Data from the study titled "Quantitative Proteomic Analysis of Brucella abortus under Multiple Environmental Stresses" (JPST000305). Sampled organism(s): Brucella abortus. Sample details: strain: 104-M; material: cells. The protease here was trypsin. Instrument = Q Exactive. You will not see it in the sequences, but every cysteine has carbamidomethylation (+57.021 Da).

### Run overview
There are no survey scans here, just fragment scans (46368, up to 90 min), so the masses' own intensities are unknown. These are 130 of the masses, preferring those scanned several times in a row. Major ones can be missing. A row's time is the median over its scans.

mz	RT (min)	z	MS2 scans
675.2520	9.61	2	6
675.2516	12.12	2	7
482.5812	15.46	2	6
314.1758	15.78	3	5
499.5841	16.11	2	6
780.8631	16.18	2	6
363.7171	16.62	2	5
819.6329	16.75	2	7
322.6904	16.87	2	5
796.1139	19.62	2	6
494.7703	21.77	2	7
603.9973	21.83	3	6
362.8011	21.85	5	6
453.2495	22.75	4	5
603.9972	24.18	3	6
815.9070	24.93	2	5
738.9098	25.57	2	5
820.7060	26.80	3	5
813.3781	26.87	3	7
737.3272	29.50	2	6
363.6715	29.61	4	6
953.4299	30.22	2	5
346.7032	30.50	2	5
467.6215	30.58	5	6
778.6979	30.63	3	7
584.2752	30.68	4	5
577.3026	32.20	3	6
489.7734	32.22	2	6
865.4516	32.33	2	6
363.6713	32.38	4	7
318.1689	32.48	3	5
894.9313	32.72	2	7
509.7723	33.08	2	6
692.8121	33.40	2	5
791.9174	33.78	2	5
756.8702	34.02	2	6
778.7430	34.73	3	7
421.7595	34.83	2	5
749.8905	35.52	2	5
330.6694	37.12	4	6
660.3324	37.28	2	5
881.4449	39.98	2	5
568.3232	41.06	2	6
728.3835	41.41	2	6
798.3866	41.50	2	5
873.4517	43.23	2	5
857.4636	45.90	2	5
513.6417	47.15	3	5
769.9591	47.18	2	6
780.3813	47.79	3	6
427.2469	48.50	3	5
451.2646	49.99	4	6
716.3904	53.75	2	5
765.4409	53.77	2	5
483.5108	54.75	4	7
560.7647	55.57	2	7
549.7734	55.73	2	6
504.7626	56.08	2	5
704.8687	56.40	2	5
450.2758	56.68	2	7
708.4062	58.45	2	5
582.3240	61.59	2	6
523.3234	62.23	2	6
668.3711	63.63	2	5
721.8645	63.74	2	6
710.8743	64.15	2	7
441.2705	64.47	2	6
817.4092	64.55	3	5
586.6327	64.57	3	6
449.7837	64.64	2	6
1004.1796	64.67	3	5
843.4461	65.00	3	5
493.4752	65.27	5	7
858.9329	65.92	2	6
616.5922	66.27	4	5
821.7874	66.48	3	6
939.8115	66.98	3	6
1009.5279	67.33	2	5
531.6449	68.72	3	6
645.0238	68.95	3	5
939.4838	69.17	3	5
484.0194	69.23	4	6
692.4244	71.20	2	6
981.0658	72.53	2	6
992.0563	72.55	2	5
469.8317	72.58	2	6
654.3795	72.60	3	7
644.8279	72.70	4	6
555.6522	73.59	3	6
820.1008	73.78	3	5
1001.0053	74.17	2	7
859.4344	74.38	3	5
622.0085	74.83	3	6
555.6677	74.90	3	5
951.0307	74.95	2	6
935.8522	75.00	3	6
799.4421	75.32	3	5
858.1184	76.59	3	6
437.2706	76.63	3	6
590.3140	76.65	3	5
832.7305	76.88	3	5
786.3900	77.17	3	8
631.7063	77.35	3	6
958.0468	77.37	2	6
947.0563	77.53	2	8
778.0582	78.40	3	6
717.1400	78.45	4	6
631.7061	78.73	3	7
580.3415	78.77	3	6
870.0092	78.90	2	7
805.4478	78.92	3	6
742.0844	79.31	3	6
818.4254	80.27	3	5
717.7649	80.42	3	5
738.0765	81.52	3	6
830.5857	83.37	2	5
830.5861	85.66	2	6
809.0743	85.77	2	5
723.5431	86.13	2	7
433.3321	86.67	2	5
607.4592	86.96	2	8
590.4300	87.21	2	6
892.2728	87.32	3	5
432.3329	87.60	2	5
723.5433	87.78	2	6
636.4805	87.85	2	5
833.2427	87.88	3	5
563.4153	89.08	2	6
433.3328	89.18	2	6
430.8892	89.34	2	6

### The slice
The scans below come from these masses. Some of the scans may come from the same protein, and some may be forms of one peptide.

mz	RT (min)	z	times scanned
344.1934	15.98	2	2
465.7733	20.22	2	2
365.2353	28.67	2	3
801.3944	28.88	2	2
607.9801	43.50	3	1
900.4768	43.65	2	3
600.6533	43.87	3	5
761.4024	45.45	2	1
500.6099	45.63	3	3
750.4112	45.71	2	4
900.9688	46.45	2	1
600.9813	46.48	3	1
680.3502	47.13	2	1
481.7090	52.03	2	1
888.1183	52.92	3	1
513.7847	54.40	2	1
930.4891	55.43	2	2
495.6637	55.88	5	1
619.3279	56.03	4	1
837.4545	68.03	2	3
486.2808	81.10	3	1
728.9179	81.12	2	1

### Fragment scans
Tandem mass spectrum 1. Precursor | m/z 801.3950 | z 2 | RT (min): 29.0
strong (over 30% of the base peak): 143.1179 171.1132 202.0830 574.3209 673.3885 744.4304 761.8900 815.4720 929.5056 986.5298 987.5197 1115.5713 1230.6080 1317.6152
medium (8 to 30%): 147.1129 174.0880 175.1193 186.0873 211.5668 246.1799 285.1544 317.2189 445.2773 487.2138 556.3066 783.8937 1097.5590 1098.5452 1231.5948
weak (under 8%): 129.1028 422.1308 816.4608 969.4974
Ion assignments:
* 147.1129 = y(1)
* 246.1799 = y(2)
* 317.2189 = y(3)
* 445.2773 = y(4)
* 574.3209 = y(5)
* 673.3885 = y(6)
* 744.4304 = y(7)
* 815.4720 = y(8)
* 929.5056 = y(9)
* 986.5298 = y(10)
* 1115.5713 = y(11)
* 1230.6080 = y(12)
* 171.1132 = b(2)
* 285.1544 = b(3)
* 487.2138 = b(5)
* 129.1028 = y(1)-H2O
* 556.3066 = y(5)-H2O
* 969.4974 = y(10)-NH3
* 1097.5590 = y(11)-H2O
* 1098.5452 = y(11)-NH3
* 143.1179 = a(2)
* 174.0880 = internal NS-CO
* 186.0873 = internal AN
* 202.0830 = internal NS
Top candidate: VANSDEGNAAVEQAVK
Confidence: 99%
Protein: Serine hydroxymethyltransferase (glyA, Q57DY5)

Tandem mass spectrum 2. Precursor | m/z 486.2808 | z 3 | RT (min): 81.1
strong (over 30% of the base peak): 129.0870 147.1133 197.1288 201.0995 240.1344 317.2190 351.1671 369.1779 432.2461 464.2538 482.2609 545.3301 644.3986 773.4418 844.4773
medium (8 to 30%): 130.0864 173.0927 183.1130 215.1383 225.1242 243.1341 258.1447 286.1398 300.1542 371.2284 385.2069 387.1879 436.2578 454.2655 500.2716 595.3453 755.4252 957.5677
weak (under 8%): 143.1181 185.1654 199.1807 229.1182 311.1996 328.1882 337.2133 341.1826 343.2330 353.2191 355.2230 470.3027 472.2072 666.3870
Ion assignments:
* 147.1133 = y(1)
* 317.2190 = y(3)
* 432.2461 = y(4)
* 545.3301 = y(5)
* 644.3986 = y(6)
* 773.4418 = y(7)
* 844.4773 = y(8)
* 957.5677 = y(9)
* 243.1341 = b(2)
* 300.1542 = b(3)
* 387.1879 = b(4)
* 500.2716 = b(5)
* 130.0864 = y(1)-NH3
* 755.4252 = y(7)-H2O
* 225.1242 = b(2)-H2O
* 369.1779 = b(4)-H2O
* 482.2609 = b(5)-H2O
* 595.3453 = b(6)-H2O
* 666.3870 = b(7)-H2O
* 215.1383 = a(2)
* 229.1182 = internal EV
* 240.1344 = internal IGS-H2O
* 258.1447 = internal IGS
* 286.1398 = internal LDG
* 328.1882 = internal VLD
* 371.2284 = internal IGSL
* 385.2069 = internal VLDG
Top candidate: EIGSLIAEVLDGLK
Confidence: 99%
Protein: Serine hydroxymethyltransferase (glyA, Q57DY5)

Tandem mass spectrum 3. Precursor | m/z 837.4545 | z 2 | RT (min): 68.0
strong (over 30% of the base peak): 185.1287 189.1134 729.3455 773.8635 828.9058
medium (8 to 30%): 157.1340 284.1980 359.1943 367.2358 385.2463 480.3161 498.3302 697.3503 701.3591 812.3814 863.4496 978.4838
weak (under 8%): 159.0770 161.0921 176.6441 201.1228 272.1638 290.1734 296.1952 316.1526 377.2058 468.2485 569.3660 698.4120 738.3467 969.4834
Ion assignments:
* 290.1734 = y(3)
* 377.2058 = y(4)
* 185.1287 = b(2)
* 284.1980 = b(3)
* 385.2463 = b(4)
* 498.3302 = b(5)
* 569.3660 = b(6)
* 698.4120 = b(7)
* 272.1638 = y(3)-H2O
* 359.1943 = y(4)-H2O
* 367.2358 = b(4)-H2O
* 480.3161 = b(5)-H2O
* 157.1340 = a(2)
* 316.1526 = internal SID
Top candidate: AIVTLAEGQSIDVSTGL
Confidence: 99%
Protein: Large ribosomal subunit protein uL23 (rplW, Q57CR0)

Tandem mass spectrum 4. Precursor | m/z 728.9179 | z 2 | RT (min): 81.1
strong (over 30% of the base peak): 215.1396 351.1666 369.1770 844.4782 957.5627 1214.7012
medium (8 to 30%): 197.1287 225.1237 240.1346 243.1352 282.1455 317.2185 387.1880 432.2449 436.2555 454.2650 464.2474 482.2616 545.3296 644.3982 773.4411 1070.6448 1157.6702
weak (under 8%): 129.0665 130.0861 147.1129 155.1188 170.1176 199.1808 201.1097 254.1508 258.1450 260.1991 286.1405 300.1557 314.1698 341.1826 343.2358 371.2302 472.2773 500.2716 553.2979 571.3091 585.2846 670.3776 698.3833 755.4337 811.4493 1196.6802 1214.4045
Same neutral mass as scan 2, in a different charge state and at about the same time. Shared peaks include that scan's y(1), y(3), y(4), y(5), y(6), y(7), y(8) and y(9).
Ion assignments:
* 147.1129 = y(1)
* 260.1991 = y(2)
* 317.2185 = y(3)
* 432.2449 = y(4)
* 545.3296 = y(5)
* 644.3982 = y(6)
* 773.4411 = y(7)
* 844.4782 = y(8)
* 957.5627 = y(9)
* 1070.6448 = y(10)
* 1157.6702 = y(11)
* 1214.7012 = y(12)
* 243.1352 = b(2)
* 300.1557 = b(3)
* 387.1880 = b(4)
* 500.2716 = b(5)
* 130.0861 = y(1)-NH3
* 755.4337 = y(7)-H2O
* 1196.6802 = y(12)-H2O
* 225.1237 = b(2)-H2O
* 282.1455 = b(3)-H2O
* 369.1770 = b(4)-H2O
* 482.2616 = b(5)-H2O
* 215.1396 = a(2)
* 472.2773 = a(5)
* 240.1346 = internal IGS-H2O
* 258.1450 = internal IGS
* 286.1405 = internal LDG
* 314.1698 = internal IAE
* 371.2302 = internal IGSL
Top candidate: EIGSLIAEVLDGLK
Confidence: 99%
Protein: Serine hydroxymethyltransferase (glyA, Q57DY5)

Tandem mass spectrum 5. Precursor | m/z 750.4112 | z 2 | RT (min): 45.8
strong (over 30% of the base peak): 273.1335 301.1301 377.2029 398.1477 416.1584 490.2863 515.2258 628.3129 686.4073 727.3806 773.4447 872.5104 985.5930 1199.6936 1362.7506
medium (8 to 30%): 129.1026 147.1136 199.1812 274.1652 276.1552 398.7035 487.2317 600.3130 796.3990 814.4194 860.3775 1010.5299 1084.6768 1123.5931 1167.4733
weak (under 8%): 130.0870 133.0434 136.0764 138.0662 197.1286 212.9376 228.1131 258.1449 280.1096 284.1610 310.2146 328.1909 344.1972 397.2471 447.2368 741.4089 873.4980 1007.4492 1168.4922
Ion assignments:
* 147.1136 = y(1)
* 276.1552 = y(2)
* 377.2029 = y(3)
* 490.2863 = y(4)
* 686.4073 = y(6)
* 773.4447 = y(7)
* 872.5104 = y(8)
* 985.5930 = y(9)
* 1084.6768 = y(10)
* 1199.6936 = y(11)
* 1362.7506 = y(12)
* 301.1301 = b(2)
* 416.1584 = b(3)
* 515.2258 = b(4)
* 628.3129 = b(5)
* 727.3806 = b(6)
* 814.4194 = b(7)
* 1010.5299 = b(9)
* 129.1026 = y(1)-H2O
* 130.0870 = y(1)-NH3
* 258.1449 = y(2)-H2O
* 398.1477 = b(3)-H2O
* 796.3990 = b(7)-H2O
* 398.7035 = b(7)-H2O^2
* 447.2368 = b(8)-H2O^2
* 273.1335 = a(2)
* 487.2317 = a(4)
* 600.3130 = a(5)
* 741.4089 = parent-H2O^2
* 197.1286 = internal PV
* 284.1610 = internal VSP
* 310.2146 = internal PVI
* 397.2471 = internal IVSP
* 136.0764 = immonium Y
Top candidate: HYDVIVSPVITEK
Confidence: 99%
Protein: Large ribosomal subunit protein uL23 (rplW, Q57CR0)

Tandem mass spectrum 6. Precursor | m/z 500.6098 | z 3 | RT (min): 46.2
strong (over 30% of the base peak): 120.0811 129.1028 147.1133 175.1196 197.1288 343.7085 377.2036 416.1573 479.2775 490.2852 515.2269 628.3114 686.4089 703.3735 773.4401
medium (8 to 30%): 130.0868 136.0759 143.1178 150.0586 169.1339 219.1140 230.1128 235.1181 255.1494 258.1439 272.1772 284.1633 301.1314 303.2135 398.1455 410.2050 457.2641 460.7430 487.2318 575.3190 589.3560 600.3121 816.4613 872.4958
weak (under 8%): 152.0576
The same neutral mass as scan 5, in a different charge state and at about the same time. Shared peaks include scan 5's b(3), b(4), b(5), y(1), y(3), y(4), y(6) and y(7).
Ion assignments:
* 147.1133 = y(1)
* 377.2036 = y(3)
* 490.2852 = y(4)
* 589.3560 = y(5)
* 686.4089 = y(6)
* 343.7085 = y(6)^2
* 773.4401 = y(7)
* 301.1314 = b(2)
* 416.1573 = b(3)
* 515.2269 = b(4)
* 628.3114 = b(5)
* 129.1028 = y(1)-H2O
* 130.0868 = y(1)-NH3
* 258.1439 = y(2)-H2O
* 398.1455 = b(3)-H2O
* 487.2318 = a(4)
* 600.3121 = a(5)
* 169.1339 = internal PV-CO
* 197.1288 = internal PV
* 284.1633 = internal VSP
* 136.0759 = immonium Y
Top candidate: HYDVIVSPVITEK
Confidence: 99%
Protein: Large ribosomal subunit protein uL23 (rplW, Q57CR0)

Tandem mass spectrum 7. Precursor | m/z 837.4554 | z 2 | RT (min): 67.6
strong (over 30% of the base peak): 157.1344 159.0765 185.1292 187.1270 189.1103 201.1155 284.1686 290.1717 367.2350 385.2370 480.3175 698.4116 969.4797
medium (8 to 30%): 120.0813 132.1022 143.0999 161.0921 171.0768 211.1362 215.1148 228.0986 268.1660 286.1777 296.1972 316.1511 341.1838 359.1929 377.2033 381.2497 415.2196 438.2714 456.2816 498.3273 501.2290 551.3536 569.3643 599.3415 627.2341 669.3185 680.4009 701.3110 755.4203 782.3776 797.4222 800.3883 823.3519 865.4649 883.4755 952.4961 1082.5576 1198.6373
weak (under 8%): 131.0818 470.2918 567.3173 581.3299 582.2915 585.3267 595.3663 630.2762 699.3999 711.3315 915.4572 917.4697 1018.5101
Same precursor as scan 3 and at about the same time. Shared peaks include scan 3's b(2), b(4), b(5), b(6), b(7), y(3) and y(4).
Ion assignments:
* 132.1022 = y(1)
* 290.1717 = y(3)
* 377.2033 = y(4)
* 185.1292 = b(2)
* 385.2370 = b(4)
* 498.3273 = b(5)
* 569.3643 = b(6)
* 698.4116 = b(7)
* 755.4203 = b(8)
* 883.4755 = b(9)
* 1198.6373 = b(12)
* 359.1929 = y(4)-H2O
* 367.2350 = b(4)-H2O
* 480.3175 = b(5)-H2O
* 551.3536 = b(6)-H2O
* 680.4009 = b(7)-H2O
* 865.4649 = b(9)-H2O
* 952.4961 = b(10)-H2O
* 157.1344 = a(2)
* 131.0818 = internal TG-CO
* 159.0765 = internal TG
* 268.1660 = internal TLA-H2O
* 286.1777 = internal TLA
* 316.1511 = internal SID
* 415.2196 = internal TLAE
Top candidate: AIVTLAEGQSIDVSTGL
Confidence: 99%
Protein: Large ribosomal subunit protein uL23 (rplW, Q57CR0)

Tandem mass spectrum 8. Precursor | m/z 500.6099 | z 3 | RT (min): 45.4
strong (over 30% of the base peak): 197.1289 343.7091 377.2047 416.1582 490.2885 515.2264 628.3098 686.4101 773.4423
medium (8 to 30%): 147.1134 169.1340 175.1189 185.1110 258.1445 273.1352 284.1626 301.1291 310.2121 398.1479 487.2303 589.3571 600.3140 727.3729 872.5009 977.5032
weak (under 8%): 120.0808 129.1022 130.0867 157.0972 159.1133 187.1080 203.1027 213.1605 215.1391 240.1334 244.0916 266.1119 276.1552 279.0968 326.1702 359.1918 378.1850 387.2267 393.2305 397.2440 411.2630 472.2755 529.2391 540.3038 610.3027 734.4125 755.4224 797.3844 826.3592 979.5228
The same neutral mass as scan 5, in a different charge state and at about the same time. The peaks in common include that scan's b(5), b(6), y(1), y(2), y(3), y(4), y(6) and y(7).
Ion assignments:
* 147.1134 = y(1)
* 276.1552 = y(2)
* 377.2047 = y(3)
* 490.2885 = y(4)
* 589.3571 = y(5)
* 686.4101 = y(6)
* 343.7091 = y(6)^2
* 773.4423 = y(7)
* 387.2267 = y(7)^2
* 301.1291 = b(2)
* 416.1582 = b(3)
* 515.2264 = b(4)
* 628.3098 = b(5)
* 727.3729 = b(6)
* 129.1022 = y(1)-H2O
* 130.0867 = y(1)-NH3
* 258.1445 = y(2)-H2O
* 359.1918 = y(3)-H2O
* 472.2755 = y(4)-H2O
* 398.1479 = b(3)-H2O
* 610.3027 = b(5)-H2O
* 273.1352 = a(2)
* 487.2303 = a(4)
* 600.3140 = a(5)
* 159.1133 = internal VS-CO
* 169.1340 = internal PV-CO
* 187.1080 = internal VS
* 197.1289 = internal PV
* 213.1605 = internal VI
* 215.1391 = internal IT
* 279.0968 = internal YD
* 284.1626 = internal VSP
* 310.2121 = internal PVI
* 397.2440 = internal IVSP
* 411.2630 = internal PVIT
* 540.3038 = internal PVITE
Top candidate: HYDVIVSPVITEK
Confidence: 99%
Protein: Large ribosomal subunit protein uL23 (rplW, Q57CR0)

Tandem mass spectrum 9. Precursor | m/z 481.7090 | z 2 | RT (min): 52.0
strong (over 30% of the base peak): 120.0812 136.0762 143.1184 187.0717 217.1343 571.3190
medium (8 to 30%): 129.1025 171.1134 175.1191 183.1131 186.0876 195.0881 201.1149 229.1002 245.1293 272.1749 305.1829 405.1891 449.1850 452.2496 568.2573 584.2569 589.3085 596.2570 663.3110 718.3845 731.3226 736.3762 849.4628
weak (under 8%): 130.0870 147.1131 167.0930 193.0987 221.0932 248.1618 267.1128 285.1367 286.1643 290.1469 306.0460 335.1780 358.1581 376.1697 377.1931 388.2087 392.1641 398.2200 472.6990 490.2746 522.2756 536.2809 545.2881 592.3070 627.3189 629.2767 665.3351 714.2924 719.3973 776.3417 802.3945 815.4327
Ion assignments: none
Top candidate: no confident match
Some peaks fit a peptide that may have been co-isolated: GIEVGHIFHFGTK (3+), giving y(1) 147.1131, b(2) 171.1134, y(2) 248.1618, y(3) 305.1829, y(4) 452.2496, y(5) 589.3085, y(6) 736.3762, y(7) 849.4628

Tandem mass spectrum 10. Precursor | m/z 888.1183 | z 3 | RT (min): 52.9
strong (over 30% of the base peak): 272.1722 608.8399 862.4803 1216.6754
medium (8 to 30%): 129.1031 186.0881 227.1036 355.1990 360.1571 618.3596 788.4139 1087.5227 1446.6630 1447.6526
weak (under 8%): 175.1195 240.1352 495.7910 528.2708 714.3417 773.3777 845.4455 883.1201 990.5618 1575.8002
Ion assignments:
* 175.1195 = y(1)
* 618.3596 = y(6)
* 862.4803 = y(8)
* 495.7910 = y(9)^2
* 1216.6754 = y(11)
* 608.8399 = y(11)^2
* 788.4139 = y(14)^2
* 186.0881 = b(2)
* 1087.5227 = b(10)
* 1446.6630 = b(13)
* 845.4455 = y(8)-NH3
* 227.1036 = internal PE
* 355.1990 = internal PEK
* 360.1571 = internal PFD
Top candidate: ANITCNKN(deam)GIPFDPEKPFVTSGVR
Confidence: 75%
Other possibilities: ANITCN(deam)KNGIPFDPEKPFVTSGVR [15%]
Protein: Serine hydroxymethyltransferase (glyA, Q57DY5)

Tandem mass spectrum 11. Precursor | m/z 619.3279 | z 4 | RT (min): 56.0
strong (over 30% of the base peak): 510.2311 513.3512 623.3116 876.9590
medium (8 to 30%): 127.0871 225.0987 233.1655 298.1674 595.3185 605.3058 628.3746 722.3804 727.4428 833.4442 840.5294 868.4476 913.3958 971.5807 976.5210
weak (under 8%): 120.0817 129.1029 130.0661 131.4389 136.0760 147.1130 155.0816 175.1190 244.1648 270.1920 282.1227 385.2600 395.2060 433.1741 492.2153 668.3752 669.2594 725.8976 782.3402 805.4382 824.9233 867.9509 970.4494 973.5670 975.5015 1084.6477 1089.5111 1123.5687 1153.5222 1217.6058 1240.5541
Ion assignments:
* 147.1130 = y(1)
* 244.1648 = y(2)
* 513.3512 = y(4)
* 628.3746 = y(5)
* 727.4428 = y(6)
* 840.5294 = y(7)
* 971.5807 = y(8)
* 1084.6477 = y(9)
* 668.3752 = y(11)^2
* 725.8976 = y(12)^2
* 833.4442 = y(15)^2
* 876.9590 = y(16)^2
* 225.0987 = b(2)
* 282.1227 = b(3)
* 395.2060 = b(4)
* 510.2311 = b(5)
* 623.3116 = b(6)
* 722.3804 = b(7)
* 129.1029 = y(1)-H2O
* 824.9233 = y(15)-NH3^2
* 867.9509 = y(16)-H2O^2
* 868.4476 = y(16)-NH3^2
* 492.2153 = b(5)-H2O
* 605.3058 = b(6)-H2O
* 595.3185 = a(6)
* 270.1920 = internal LR
Top candidate: SHGLDIVSGGTDNHLMLVDLRPK
Confidence: 99%
Protein: Serine hydroxymethyltransferase (glyA, Q57DY5)

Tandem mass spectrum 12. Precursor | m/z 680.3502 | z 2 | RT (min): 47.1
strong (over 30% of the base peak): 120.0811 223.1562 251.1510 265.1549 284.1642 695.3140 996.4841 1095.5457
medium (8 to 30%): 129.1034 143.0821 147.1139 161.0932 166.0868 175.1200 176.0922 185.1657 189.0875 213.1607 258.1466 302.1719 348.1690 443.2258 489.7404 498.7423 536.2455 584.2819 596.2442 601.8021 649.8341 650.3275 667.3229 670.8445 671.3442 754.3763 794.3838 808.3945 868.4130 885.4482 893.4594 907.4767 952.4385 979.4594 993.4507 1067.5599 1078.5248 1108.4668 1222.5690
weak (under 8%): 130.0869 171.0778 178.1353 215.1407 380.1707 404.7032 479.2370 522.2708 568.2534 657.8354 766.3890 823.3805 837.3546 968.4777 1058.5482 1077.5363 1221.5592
Ion assignments:
* 166.0868 = y(1)
* 265.1549 = y(2)
* 189.0875 = b(2)
* 302.1719 = b(3)
* 754.3763 = b(7)
* 868.4130 = b(8)
* 996.4841 = b(9)
* 498.7423 = b(9)^2
* 1095.5457 = b(10)
* 171.0778 = b(2)-H2O
* 284.1642 = b(3)-H2O
* 979.4594 = b(9)-NH3
* 489.7404 = b(9)-H2O^2
* 1077.5363 = b(10)-H2O
* 1078.5248 = b(10)-NH3
* 161.0932 = a(2)
* 968.4777 = a(9)
* 671.3442 = parent-H2O^2
* 185.1657 = internal IV-CO
* 213.1607 = internal IV
* 215.1407 = internal TI
* 380.1707 = internal HNQ
* 479.2370 = internal HNQV
* 120.0811 = immonium F
Top candidate: STIVSEHNQVVF
Confidence: 99%
Protein: Large ribosomal subunit protein uL23 (rplW, Q57CR0)

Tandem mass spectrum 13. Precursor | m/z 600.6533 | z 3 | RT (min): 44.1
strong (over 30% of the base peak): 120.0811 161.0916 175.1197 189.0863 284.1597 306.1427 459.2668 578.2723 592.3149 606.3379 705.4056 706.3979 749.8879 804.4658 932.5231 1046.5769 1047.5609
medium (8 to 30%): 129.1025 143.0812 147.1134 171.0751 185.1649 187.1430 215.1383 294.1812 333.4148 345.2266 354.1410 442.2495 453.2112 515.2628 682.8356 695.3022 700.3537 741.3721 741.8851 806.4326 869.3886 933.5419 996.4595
Relative to scan 12, the neutral mass is about 440.25 Da heavier. Shared peaks include that scan's b(2). Moved by the same mass: that scan's y(1) to 606.3379 (y(5) here), y(2) to 705.4056 (y(6) here).
Ion assignments:
* 175.1197 = y(1)
* 345.2266 = y(3)
* 459.2668 = y(4)
* 606.3379 = y(5)
* 705.4056 = y(6)
* 804.4658 = y(7)
* 932.5231 = y(8)
* 1046.5769 = y(9)
* 592.3149 = y(10)^2
* 700.3537 = y(12)^2
* 749.8879 = y(13)^2
* 806.4326 = y(14)^2
* 189.0863 = b(2)
* 996.4595 = b(9)
* 442.2495 = y(4)-NH3
* 741.3721 = y(13)-NH3^2
* 171.0751 = b(2)-H2O
* 284.1597 = b(3)-H2O
* 161.0916 = a(2)
* 187.1430 = internal TI-CO
* 215.1383 = internal TI
* 354.1410 = internal SEH
* 453.2112 = internal VSEH
* 120.0811 = immonium F
Top candidate: STIVSEHNQVVFNVAR
Confidence: 99%
Protein: Large ribosomal subunit protein uL23 (rplW, Q57CR0)

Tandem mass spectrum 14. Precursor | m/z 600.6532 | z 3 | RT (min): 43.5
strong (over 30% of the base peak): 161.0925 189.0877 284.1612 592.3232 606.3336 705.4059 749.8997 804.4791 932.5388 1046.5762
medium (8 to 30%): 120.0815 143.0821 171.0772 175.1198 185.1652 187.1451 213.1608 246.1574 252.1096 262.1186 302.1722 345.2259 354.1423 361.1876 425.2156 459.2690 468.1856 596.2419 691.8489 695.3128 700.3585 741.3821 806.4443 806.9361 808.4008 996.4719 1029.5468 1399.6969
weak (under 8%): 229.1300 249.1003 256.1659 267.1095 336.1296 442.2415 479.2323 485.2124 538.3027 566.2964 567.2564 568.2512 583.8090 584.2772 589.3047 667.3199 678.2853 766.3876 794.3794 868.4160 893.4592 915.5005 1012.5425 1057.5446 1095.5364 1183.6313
The same precursor as scan 13. Recurring here: that scan's y(6), y(7), y(8), y(9), y(10)^2, y(12)^2, y(13)^2 and y(14)^2.
Ion assignments:
* 175.1198 = y(1)
* 246.1574 = y(2)
* 345.2259 = y(3)
* 459.2690 = y(4)
* 606.3336 = y(5)
* 705.4059 = y(6)
* 804.4791 = y(7)
* 932.5388 = y(8)
* 1046.5762 = y(9)
* 1183.6313 = y(10)
* 592.3232 = y(10)^2
* 1399.6969 = y(12)
* 700.3585 = y(12)^2
* 749.8997 = y(13)^2
* 806.4443 = y(14)^2
* 189.0877 = b(2)
* 302.1722 = b(3)
* 868.4160 = b(8)
* 996.4719 = b(9)
* 1095.5364 = b(10)
* 229.1300 = y(2)-NH3
* 442.2415 = y(4)-NH3
* 589.3047 = y(5)-NH3
* 915.5005 = y(8)-NH3
* 1029.5468 = y(9)-NH3
* 583.8090 = y(10)-NH3^2
* 691.8489 = y(12)-NH3^2
* 741.3821 = y(13)-NH3^2
* 171.0772 = b(2)-H2O
* 284.1612 = b(3)-H2O
* 161.0925 = a(2)
* 185.1652 = internal IV-CO
* 213.1608 = internal IV
* 249.1003 = internal EH-H2O
* 252.1096 = internal HN
* 262.1186 = internal FN
* 267.1095 = internal EH
* 336.1296 = internal SEH-H2O
* 354.1423 = internal SEH
* 361.1876 = internal VFN
* 468.1856 = internal SEHN
* 120.0815 = immonium F
Top candidate: STIVSEHNQVVFNVAR
Confidence: 99%
Protein: Large ribosomal subunit protein uL23 (rplW, Q57CR0)

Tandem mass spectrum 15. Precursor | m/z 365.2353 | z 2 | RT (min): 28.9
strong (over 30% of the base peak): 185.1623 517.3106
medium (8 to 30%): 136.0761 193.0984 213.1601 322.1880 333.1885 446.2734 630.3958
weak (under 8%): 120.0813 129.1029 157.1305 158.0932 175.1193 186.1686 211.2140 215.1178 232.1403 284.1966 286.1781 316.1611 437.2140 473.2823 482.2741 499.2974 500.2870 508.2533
Ion assignments:
* 175.1193 = y(1)
* 232.1403 = y(2)
* 333.1885 = y(3)
* 446.2734 = y(4)
* 517.3106 = y(5)
* 630.3958 = y(6)
* 213.1601 = b(2)
* 284.1966 = b(3)
* 158.0932 = y(1)-NH3
* 316.1611 = y(3)-NH3
* 499.2974 = y(5)-H2O
* 500.2870 = y(5)-NH3
* 185.1623 = a(2)
* 286.1781 = internal ALT
Top candidate: VIALTGR
Confidence: 99%
Protein: Serine hydroxymethyltransferase (glyA, Q57DY5)

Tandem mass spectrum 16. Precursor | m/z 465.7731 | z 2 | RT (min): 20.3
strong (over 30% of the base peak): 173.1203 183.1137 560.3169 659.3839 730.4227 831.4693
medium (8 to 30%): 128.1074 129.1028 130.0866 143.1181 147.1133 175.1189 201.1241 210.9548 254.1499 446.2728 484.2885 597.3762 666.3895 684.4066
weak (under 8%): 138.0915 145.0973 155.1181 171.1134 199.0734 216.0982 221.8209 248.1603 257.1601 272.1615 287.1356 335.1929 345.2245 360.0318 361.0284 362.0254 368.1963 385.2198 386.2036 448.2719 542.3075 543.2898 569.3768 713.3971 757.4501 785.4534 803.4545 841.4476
Ion assignments:
* 175.1189 = y(1)
* 345.2245 = y(3)
* 446.2728 = y(4)
* 560.3169 = y(5)
* 659.3839 = y(6)
* 730.4227 = y(7)
* 831.4693 = y(8)
* 201.1241 = b(2)
* 272.1615 = b(3)
* 257.1601 = y(2)-NH3
* 542.3075 = y(5)-H2O
* 543.2898 = y(5)-NH3
* 713.3971 = y(7)-NH3
* 183.1137 = b(2)-H2O
* 254.1499 = b(3)-H2O
* 143.1181 = internal AV-CO
* 171.1134 = internal AV
* 216.0982 = internal NT
* 287.1356 = internal NTA
* 386.2036 = internal TAVN
Top candidate: VTAVNTAVR
Confidence: 99%
Protein: Large ribosomal subunit protein uL23 (rplW, Q57CR0)

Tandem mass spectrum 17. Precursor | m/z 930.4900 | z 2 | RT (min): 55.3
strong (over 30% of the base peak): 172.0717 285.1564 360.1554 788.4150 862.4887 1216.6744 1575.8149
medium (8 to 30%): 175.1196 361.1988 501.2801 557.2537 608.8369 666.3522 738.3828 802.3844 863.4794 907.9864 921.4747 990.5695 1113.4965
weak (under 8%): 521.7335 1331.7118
Ion assignments:
* 175.1196 = y(1)
* 862.4887 = y(8)
* 990.5695 = y(9)
* 1216.6744 = y(11)
* 608.8369 = y(11)^2
* 1331.7118 = y(12)
* 666.3522 = y(12)^2
* 1575.8149 = y(14)
* 788.4150 = y(14)^2
* 172.0717 = b(2)
* 285.1564 = b(3)
* 501.2801 = y(5)-H2O
* 921.4747 = parent-H2O^2
* 360.1554 = internal PFD
Top candidate: NGIPFDPEKPFVTSGVR
Confidence: 90%
Protein: Serine hydroxymethyltransferase (glyA, Q57DY5)

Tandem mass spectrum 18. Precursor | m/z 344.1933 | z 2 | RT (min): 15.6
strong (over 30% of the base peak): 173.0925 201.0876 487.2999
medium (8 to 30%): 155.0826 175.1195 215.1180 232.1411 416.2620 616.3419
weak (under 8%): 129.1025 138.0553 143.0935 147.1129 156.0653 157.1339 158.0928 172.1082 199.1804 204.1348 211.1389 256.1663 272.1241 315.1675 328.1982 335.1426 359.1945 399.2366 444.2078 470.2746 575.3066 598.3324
Ion assignments:
* 175.1195 = y(1)
* 232.1411 = y(2)
* 416.2620 = y(4)
* 487.2999 = y(5)
* 616.3419 = y(6)
* 201.0876 = b(2)
* 272.1241 = b(3)
* 158.0928 = y(1)-NH3
* 328.1982 = y(3)-NH3
* 399.2366 = y(4)-NH3
* 470.2746 = y(5)-NH3
* 598.3324 = y(6)-H2O
* 173.0925 = a(2)
* 256.1663 = internal AAL
Top candidate: AEAALGR
Confidence: 99%
Protein: Serine hydroxymethyltransferase (glyA, Q57DY5)

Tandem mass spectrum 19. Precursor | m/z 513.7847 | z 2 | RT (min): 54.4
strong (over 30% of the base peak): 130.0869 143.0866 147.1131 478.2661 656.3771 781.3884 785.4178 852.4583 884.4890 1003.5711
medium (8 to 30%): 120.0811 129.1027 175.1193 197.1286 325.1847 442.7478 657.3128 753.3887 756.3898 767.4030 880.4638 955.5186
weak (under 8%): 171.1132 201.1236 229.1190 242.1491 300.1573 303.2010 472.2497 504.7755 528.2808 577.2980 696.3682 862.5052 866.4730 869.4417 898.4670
Ion assignments:
* 147.1131 = y(1)
* 303.2010 = y(3)
* 785.4178 = y(7)
* 884.4890 = y(8)
* 442.7478 = y(8)^2
* 955.5186 = y(9)
* 478.2661 = y(9)^2
* 242.1491 = b(3)
* 577.2980 = b(6)
* 781.3884 = b(8)
* 880.4638 = b(9)
* 129.1027 = y(1)-H2O
* 130.0869 = y(1)-NH3
* 767.4030 = y(7)-H2O
* 866.4730 = y(8)-H2O
* 753.3887 = a(8)
* 852.4583 = a(9)
* 504.7755 = parent-H2O^2
* 171.1132 = internal AV
* 120.0811 = immonium F
Top candidate: AAVEALFGVK + a sodium ion in place of a proton (+21.982 Da) (site open)
Confidence: 90%
Protein: Large ribosomal subunit protein uL23 (rplW, Q57CR0)

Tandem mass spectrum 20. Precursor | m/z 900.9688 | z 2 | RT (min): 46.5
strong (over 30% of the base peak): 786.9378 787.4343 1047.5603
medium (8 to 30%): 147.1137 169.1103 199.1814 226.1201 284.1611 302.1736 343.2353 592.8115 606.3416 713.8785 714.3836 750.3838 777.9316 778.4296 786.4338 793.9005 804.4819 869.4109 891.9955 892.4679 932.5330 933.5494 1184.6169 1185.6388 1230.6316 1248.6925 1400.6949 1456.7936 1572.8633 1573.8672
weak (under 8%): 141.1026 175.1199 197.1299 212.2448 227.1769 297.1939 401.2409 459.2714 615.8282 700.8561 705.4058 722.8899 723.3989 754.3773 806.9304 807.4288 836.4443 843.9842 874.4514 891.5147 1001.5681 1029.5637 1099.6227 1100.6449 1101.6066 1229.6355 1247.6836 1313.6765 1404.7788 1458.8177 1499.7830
Against scan 13, the neutral mass is about 0.98 Da heavier. Shared peaks include that scan's y(1), y(4), y(5), y(6), y(7) and y(8). Shifted by that mass, divided by the ion's charge: that scan's y(9) to 1047.5603, y(10)^2 to 592.8115, y(12)^2 to 700.8561, y(13)^2 to 750.3838, y(14)^2 to 806.9304.
Ion assignments:
* 175.1199 = y(1)
* 459.2714 = y(4)
* 606.3416 = y(5)
* 705.4058 = y(6)
* 804.4819 = y(7)
* 932.5330 = y(8)
* 1047.5603 = y(9)
* 1184.6169 = y(10)
* 592.8115 = y(10)^2
* 1313.6765 = y(11)
* 1400.6949 = y(12)
* 700.8561 = y(12)^2
* 1499.7830 = y(13)
* 750.3838 = y(13)^2
* 806.9304 = y(14)^2
* 302.1736 = b(3)
* 401.2409 = b(4)
* 754.3773 = b(7)
* 869.4109 = b(8)
* 787.4343 = y(7)-NH3
* 284.1611 = b(3)-H2O
* 892.4679 = parent-NH3^2
* 807.4288 = y(14)^2 iso1
Top candidate: STIVSEHN(deam)QVVFNVAR
Confidence: 99%
Protein: Large ribosomal subunit protein uL23 (rplW, Q57CR0)

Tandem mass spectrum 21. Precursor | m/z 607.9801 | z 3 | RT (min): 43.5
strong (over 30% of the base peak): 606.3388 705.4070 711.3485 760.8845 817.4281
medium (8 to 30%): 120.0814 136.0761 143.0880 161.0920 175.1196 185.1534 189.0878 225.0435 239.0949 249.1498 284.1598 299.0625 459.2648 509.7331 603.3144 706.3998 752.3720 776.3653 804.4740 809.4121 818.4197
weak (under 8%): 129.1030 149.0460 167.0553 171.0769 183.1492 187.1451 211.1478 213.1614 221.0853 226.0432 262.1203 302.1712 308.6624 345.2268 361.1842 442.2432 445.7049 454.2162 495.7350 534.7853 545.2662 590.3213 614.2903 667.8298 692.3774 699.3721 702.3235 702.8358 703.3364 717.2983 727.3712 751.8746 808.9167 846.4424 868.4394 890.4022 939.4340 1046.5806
Relative to scan 13, this peptide measures about 21.98 Da heavier. The peaks in common include that scan's b(2), y(1), y(3), y(4), y(5), y(6), y(7) and y(9). Moved by the same mass, divided by the ion's charge: that scan's y(12)^2 to 711.3485, y(13)^2 to 760.8845, y(14)^2 to 817.4281.
Ion assignments:
* 175.1196 = y(1)
* 345.2268 = y(3)
* 459.2648 = y(4)
* 606.3388 = y(5)
* 705.4070 = y(6)
* 804.4740 = y(7)
* 1046.5806 = y(9)
* 667.8298 = y(11)^2
* 711.3485 = y(12)^2
* 760.8845 = y(13)^2
* 817.4281 = y(14)^2
* 189.0878 = b(2)
* 302.1712 = b(3)
* 776.3653 = b(7)
* 890.4022 = b(8)
* 445.7049 = b(8)^2
* 509.7331 = b(9)^2
* 442.2432 = y(4)-NH3
* 702.8358 = y(12)-NH3^2
* 751.8746 = y(13)-H2O^2
* 752.3720 = y(13)-NH3^2
* 808.9167 = y(14)-NH3^2
* 171.0769 = b(2)-H2O
* 284.1598 = b(3)-H2O
* 161.0920 = a(2)
* 213.1614 = internal IV
* 262.1203 = internal FN
* 120.0814 = immonium F
* 703.3364 = y(12)-NH3^2 iso1
Top candidate: STIVSEHNQVVFNVAR plus a sodium ion in place of a proton (+21.982 Da), site not determined
Confidence: 90%
Protein: Large ribosomal subunit protein uL23 (rplW, Q57CR0)

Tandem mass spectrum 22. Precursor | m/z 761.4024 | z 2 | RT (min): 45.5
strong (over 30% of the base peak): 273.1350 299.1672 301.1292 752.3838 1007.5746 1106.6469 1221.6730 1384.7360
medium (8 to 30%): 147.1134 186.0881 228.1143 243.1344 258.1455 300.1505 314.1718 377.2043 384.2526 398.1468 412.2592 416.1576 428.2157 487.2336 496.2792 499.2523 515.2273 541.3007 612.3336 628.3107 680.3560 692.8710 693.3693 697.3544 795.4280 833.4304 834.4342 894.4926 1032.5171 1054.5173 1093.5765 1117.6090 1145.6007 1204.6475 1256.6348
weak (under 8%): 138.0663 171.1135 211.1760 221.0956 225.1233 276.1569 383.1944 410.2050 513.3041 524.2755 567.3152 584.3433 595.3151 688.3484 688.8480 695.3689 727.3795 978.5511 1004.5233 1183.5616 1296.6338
Ion assignments: none
Top candidate: unidentified

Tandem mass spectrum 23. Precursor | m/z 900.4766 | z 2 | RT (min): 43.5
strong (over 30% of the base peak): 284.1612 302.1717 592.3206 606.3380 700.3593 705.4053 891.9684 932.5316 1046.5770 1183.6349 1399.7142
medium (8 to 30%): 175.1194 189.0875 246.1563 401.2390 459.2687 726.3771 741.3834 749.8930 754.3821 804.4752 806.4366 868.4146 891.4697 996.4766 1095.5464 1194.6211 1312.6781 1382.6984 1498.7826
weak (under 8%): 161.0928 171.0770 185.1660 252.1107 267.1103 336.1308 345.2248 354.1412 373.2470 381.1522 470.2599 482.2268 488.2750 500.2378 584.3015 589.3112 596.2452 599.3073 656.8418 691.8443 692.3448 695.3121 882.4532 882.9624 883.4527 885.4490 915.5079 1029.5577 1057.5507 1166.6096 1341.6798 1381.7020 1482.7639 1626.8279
The same neutral mass as scan 13, at another charge. Recurring here: that scan's y(6), y(7), y(8), y(9), y(10)^2, y(12)^2, y(13)^2 and y(14)^2.
Ion assignments:
* 175.1194 = y(1)
* 246.1563 = y(2)
* 345.2248 = y(3)
* 459.2687 = y(4)
* 606.3380 = y(5)
* 705.4053 = y(6)
* 804.4752 = y(7)
* 932.5316 = y(8)
* 1046.5770 = y(9)
* 1183.6349 = y(10)
* 592.3206 = y(10)^2
* 1312.6781 = y(11)
* 656.8418 = y(11)^2
* 1399.7142 = y(12)
* 700.3593 = y(12)^2
* 1498.7826 = y(13)
* 749.8930 = y(13)^2
* 806.4366 = y(14)^2
* 189.0875 = b(2)
* 302.1717 = b(3)
* 401.2390 = b(4)
* 488.2750 = b(5)
* 754.3821 = b(7)
* 868.4146 = b(8)
* 996.4766 = b(9)
* 1095.5464 = b(10)
* 1194.6211 = b(11)
* 1341.6798 = b(12)
* 589.3112 = y(5)-NH3
* 915.5079 = y(8)-NH3
* 1029.5577 = y(9)-NH3
* 1166.6096 = y(10)-NH3
* 1381.7020 = y(12)-H2O
* 691.8443 = y(12)-NH3^2
* 741.3834 = y(13)-NH3^2
* 171.0770 = b(2)-H2O
* 284.1612 = b(3)-H2O
* 470.2599 = b(5)-H2O
* 599.3073 = b(6)-H2O
* 161.0928 = a(2)
* 373.2470 = a(4)
* 726.3771 = a(7)
* 891.4697 = parent-H2O^2
* 891.9684 = parent-NH3^2
* 252.1107 = internal HN
* 267.1103 = internal EH
* 336.1308 = internal SEH-H2O
* 354.1412 = internal SEH
* 381.1522 = internal EHN
* 692.3448 = y(12)-NH3^2 iso1
Top candidate: STIVSEHNQVVFNVAR
Confidence: 99%
Protein: Large ribosomal subunit protein uL23 (rplW, Q57CR0)

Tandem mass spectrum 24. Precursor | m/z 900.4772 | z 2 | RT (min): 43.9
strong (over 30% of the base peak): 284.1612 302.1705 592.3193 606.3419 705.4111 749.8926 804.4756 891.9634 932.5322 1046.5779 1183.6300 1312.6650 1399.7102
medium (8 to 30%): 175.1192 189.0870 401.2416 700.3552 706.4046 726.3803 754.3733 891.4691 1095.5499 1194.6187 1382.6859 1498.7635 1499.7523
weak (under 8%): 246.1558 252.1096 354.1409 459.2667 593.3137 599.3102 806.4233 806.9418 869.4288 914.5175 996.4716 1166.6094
Same precursor as scan 23 and at about the same time. Recurring here: that scan's y(10), y(10)^2, y(11), y(12), y(12)^2, y(13), y(13)^2 and y(14)^2.
Ion assignments:
* 175.1192 = y(1)
* 246.1558 = y(2)
* 459.2667 = y(4)
* 606.3419 = y(5)
* 705.4111 = y(6)
* 804.4756 = y(7)
* 932.5322 = y(8)
* 1046.5779 = y(9)
* 1183.6300 = y(10)
* 592.3193 = y(10)^2
* 1312.6650 = y(11)
* 1399.7102 = y(12)
* 700.3552 = y(12)^2
* 1498.7635 = y(13)
* 749.8926 = y(13)^2
* 806.4233 = y(14)^2
* 189.0870 = b(2)
* 302.1705 = b(3)
* 401.2416 = b(4)
* 754.3733 = b(7)
* 996.4716 = b(9)
* 1095.5499 = b(10)
* 1194.6187 = b(11)
* 1166.6094 = y(10)-NH3
* 1382.6859 = y(12)-NH3
* 284.1612 = b(3)-H2O
* 599.3102 = b(6)-H2O
* 726.3803 = a(7)
* 891.4691 = parent-H2O^2
* 891.9634 = parent-NH3^2
* 252.1096 = internal HN
* 354.1409 = internal SEH
Top candidate: STIVSEHNQVVFNVAR
Confidence: 99%
Protein: Large ribosomal subunit protein uL23 (rplW, Q57CR0)

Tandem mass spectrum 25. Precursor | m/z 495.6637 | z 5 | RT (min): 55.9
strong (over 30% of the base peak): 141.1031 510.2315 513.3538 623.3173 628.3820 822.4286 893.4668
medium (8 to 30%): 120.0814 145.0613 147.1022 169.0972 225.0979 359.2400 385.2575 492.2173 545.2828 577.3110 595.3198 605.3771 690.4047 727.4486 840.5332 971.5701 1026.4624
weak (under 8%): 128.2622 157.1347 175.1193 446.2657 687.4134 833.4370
Same neutral mass as scan 11, at another charge and at about the same time. Shared peaks include that scan's b(5), b(6), y(4), y(5), y(6), y(7), y(8) and y(15)^2.
Ion assignments:
* 513.3538 = y(4)
* 628.3820 = y(5)
* 727.4486 = y(6)
* 840.5332 = y(7)
* 971.5701 = y(8)
* 833.4370 = y(15)^2
* 225.0979 = b(2)
* 510.2315 = b(5)
* 623.3173 = b(6)
* 492.2173 = b(5)-H2O
* 595.3198 = a(6)
Top candidate: SHGLDIVSGGTDNHLMLVDLRPK
Confidence: 90%
Protein: Serine hydroxymethyltransferase (glyA, Q57DY5)

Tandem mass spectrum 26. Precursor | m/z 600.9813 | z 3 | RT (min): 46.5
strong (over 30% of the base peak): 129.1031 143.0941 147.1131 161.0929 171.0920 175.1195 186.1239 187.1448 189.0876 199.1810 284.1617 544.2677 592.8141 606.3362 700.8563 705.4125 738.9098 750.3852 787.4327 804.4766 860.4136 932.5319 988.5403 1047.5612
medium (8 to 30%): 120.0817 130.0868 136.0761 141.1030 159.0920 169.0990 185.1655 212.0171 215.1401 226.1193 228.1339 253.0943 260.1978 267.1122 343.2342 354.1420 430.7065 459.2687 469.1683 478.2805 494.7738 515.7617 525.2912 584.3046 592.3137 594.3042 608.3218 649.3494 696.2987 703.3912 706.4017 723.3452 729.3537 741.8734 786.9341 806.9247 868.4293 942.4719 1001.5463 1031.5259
The same neutral mass as scan 20, in a different charge state and at about the same time. Recurring here: scan 20's y(6), y(7), y(8), y(9), y(10)^2, y(12)^2, y(13)^2 and y(14)^2.
Ion assignments:
* 175.1195 = y(1)
* 459.2687 = y(4)
* 606.3362 = y(5)
* 705.4125 = y(6)
* 804.4766 = y(7)
* 932.5319 = y(8)
* 1047.5612 = y(9)
* 592.8141 = y(10)^2
* 700.8563 = y(12)^2
* 750.3852 = y(13)^2
* 806.9247 = y(14)^2
* 189.0876 = b(2)
* 584.3046 = y(10)-NH3^2
* 741.8734 = y(13)-NH3^2
* 284.1617 = b(3)-H2O
* 161.0929 = a(2)
* 187.1448 = internal TI-CO
* 215.1401 = internal TI
* 228.1339 = internal QV
* 253.0943 = internal HN(deam)
* 354.1420 = internal SEH
* 469.1683 = internal SEHN(deam)
* 120.0817 = immonium F
Top candidate: STIVSEHN(deam)QVVFNVAR
Confidence: 98%
Protein: Large ribosomal subunit protein uL23 (rplW, Q57CR0)

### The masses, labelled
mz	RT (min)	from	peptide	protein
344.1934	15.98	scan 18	AEAALGR	glyA
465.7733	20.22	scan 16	VTAVNTAVR	rplW
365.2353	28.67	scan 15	VIALTGR	glyA
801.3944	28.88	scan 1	VANSDEGNAAVEQAVK	glyA
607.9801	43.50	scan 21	STIVSEHNQVVFNVAR and a sodium ion in place of a proton (+21.982 Da), position not fixed by the fragments	rplW
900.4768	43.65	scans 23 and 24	STIVSEHNQVVFNVAR	rplW
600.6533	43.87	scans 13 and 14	STIVSEHNQVVFNVAR	rplW
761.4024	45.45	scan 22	unknown	-
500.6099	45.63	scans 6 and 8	HYDVIVSPVITEK	rplW
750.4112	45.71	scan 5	HYDVIVSPVITEK	rplW
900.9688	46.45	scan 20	STIVSEHN(deam)QVVFNVAR	rplW
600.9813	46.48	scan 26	STIVSEHN(deam)QVVFNVAR	rplW
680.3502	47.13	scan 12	STIVSEHNQVVF	rplW
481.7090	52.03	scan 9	unknown	-
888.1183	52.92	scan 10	ANITCNKN(deam)GIPFDPEKPFVTSGVR (uncertain)	glyA
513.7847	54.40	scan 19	AAVEALFGVK, carrying a sodium ion in place of a proton (+21.982 Da) at an undetermined site	rplW
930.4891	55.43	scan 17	NGIPFDPEKPFVTSGVR	glyA
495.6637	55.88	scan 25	SHGLDIVSGGTDNHLMLVDLRPK	glyA
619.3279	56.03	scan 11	SHGLDIVSGGTDNHLMLVDLRPK	glyA
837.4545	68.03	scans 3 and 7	AIVTLAEGQSIDVSTGL	rplW
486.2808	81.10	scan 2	EIGSLIAEVLDGLK	glyA
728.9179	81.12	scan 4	EIGSLIAEVLDGLK	glyA

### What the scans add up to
- Scans 1, 2, 4, 10, 11, 15, 17, 18 and 25: 7 peptides of Serine hydroxymethyltransferase (glyA, Q57DY5). These scans cover residues 315-337, 344-374, 392-421 and 424-430 of its 438 residues.
- Scans 3, 5, 6, 7, 8, 12, 13, 14, 16, 19, 20, 21, 23, 24 and 26: 6 peptides of Large ribosomal subunit protein uL23 (rplW, Q57CR0). These scans cover residues 6-34, 43-61 and 81-97 of its 97 residues.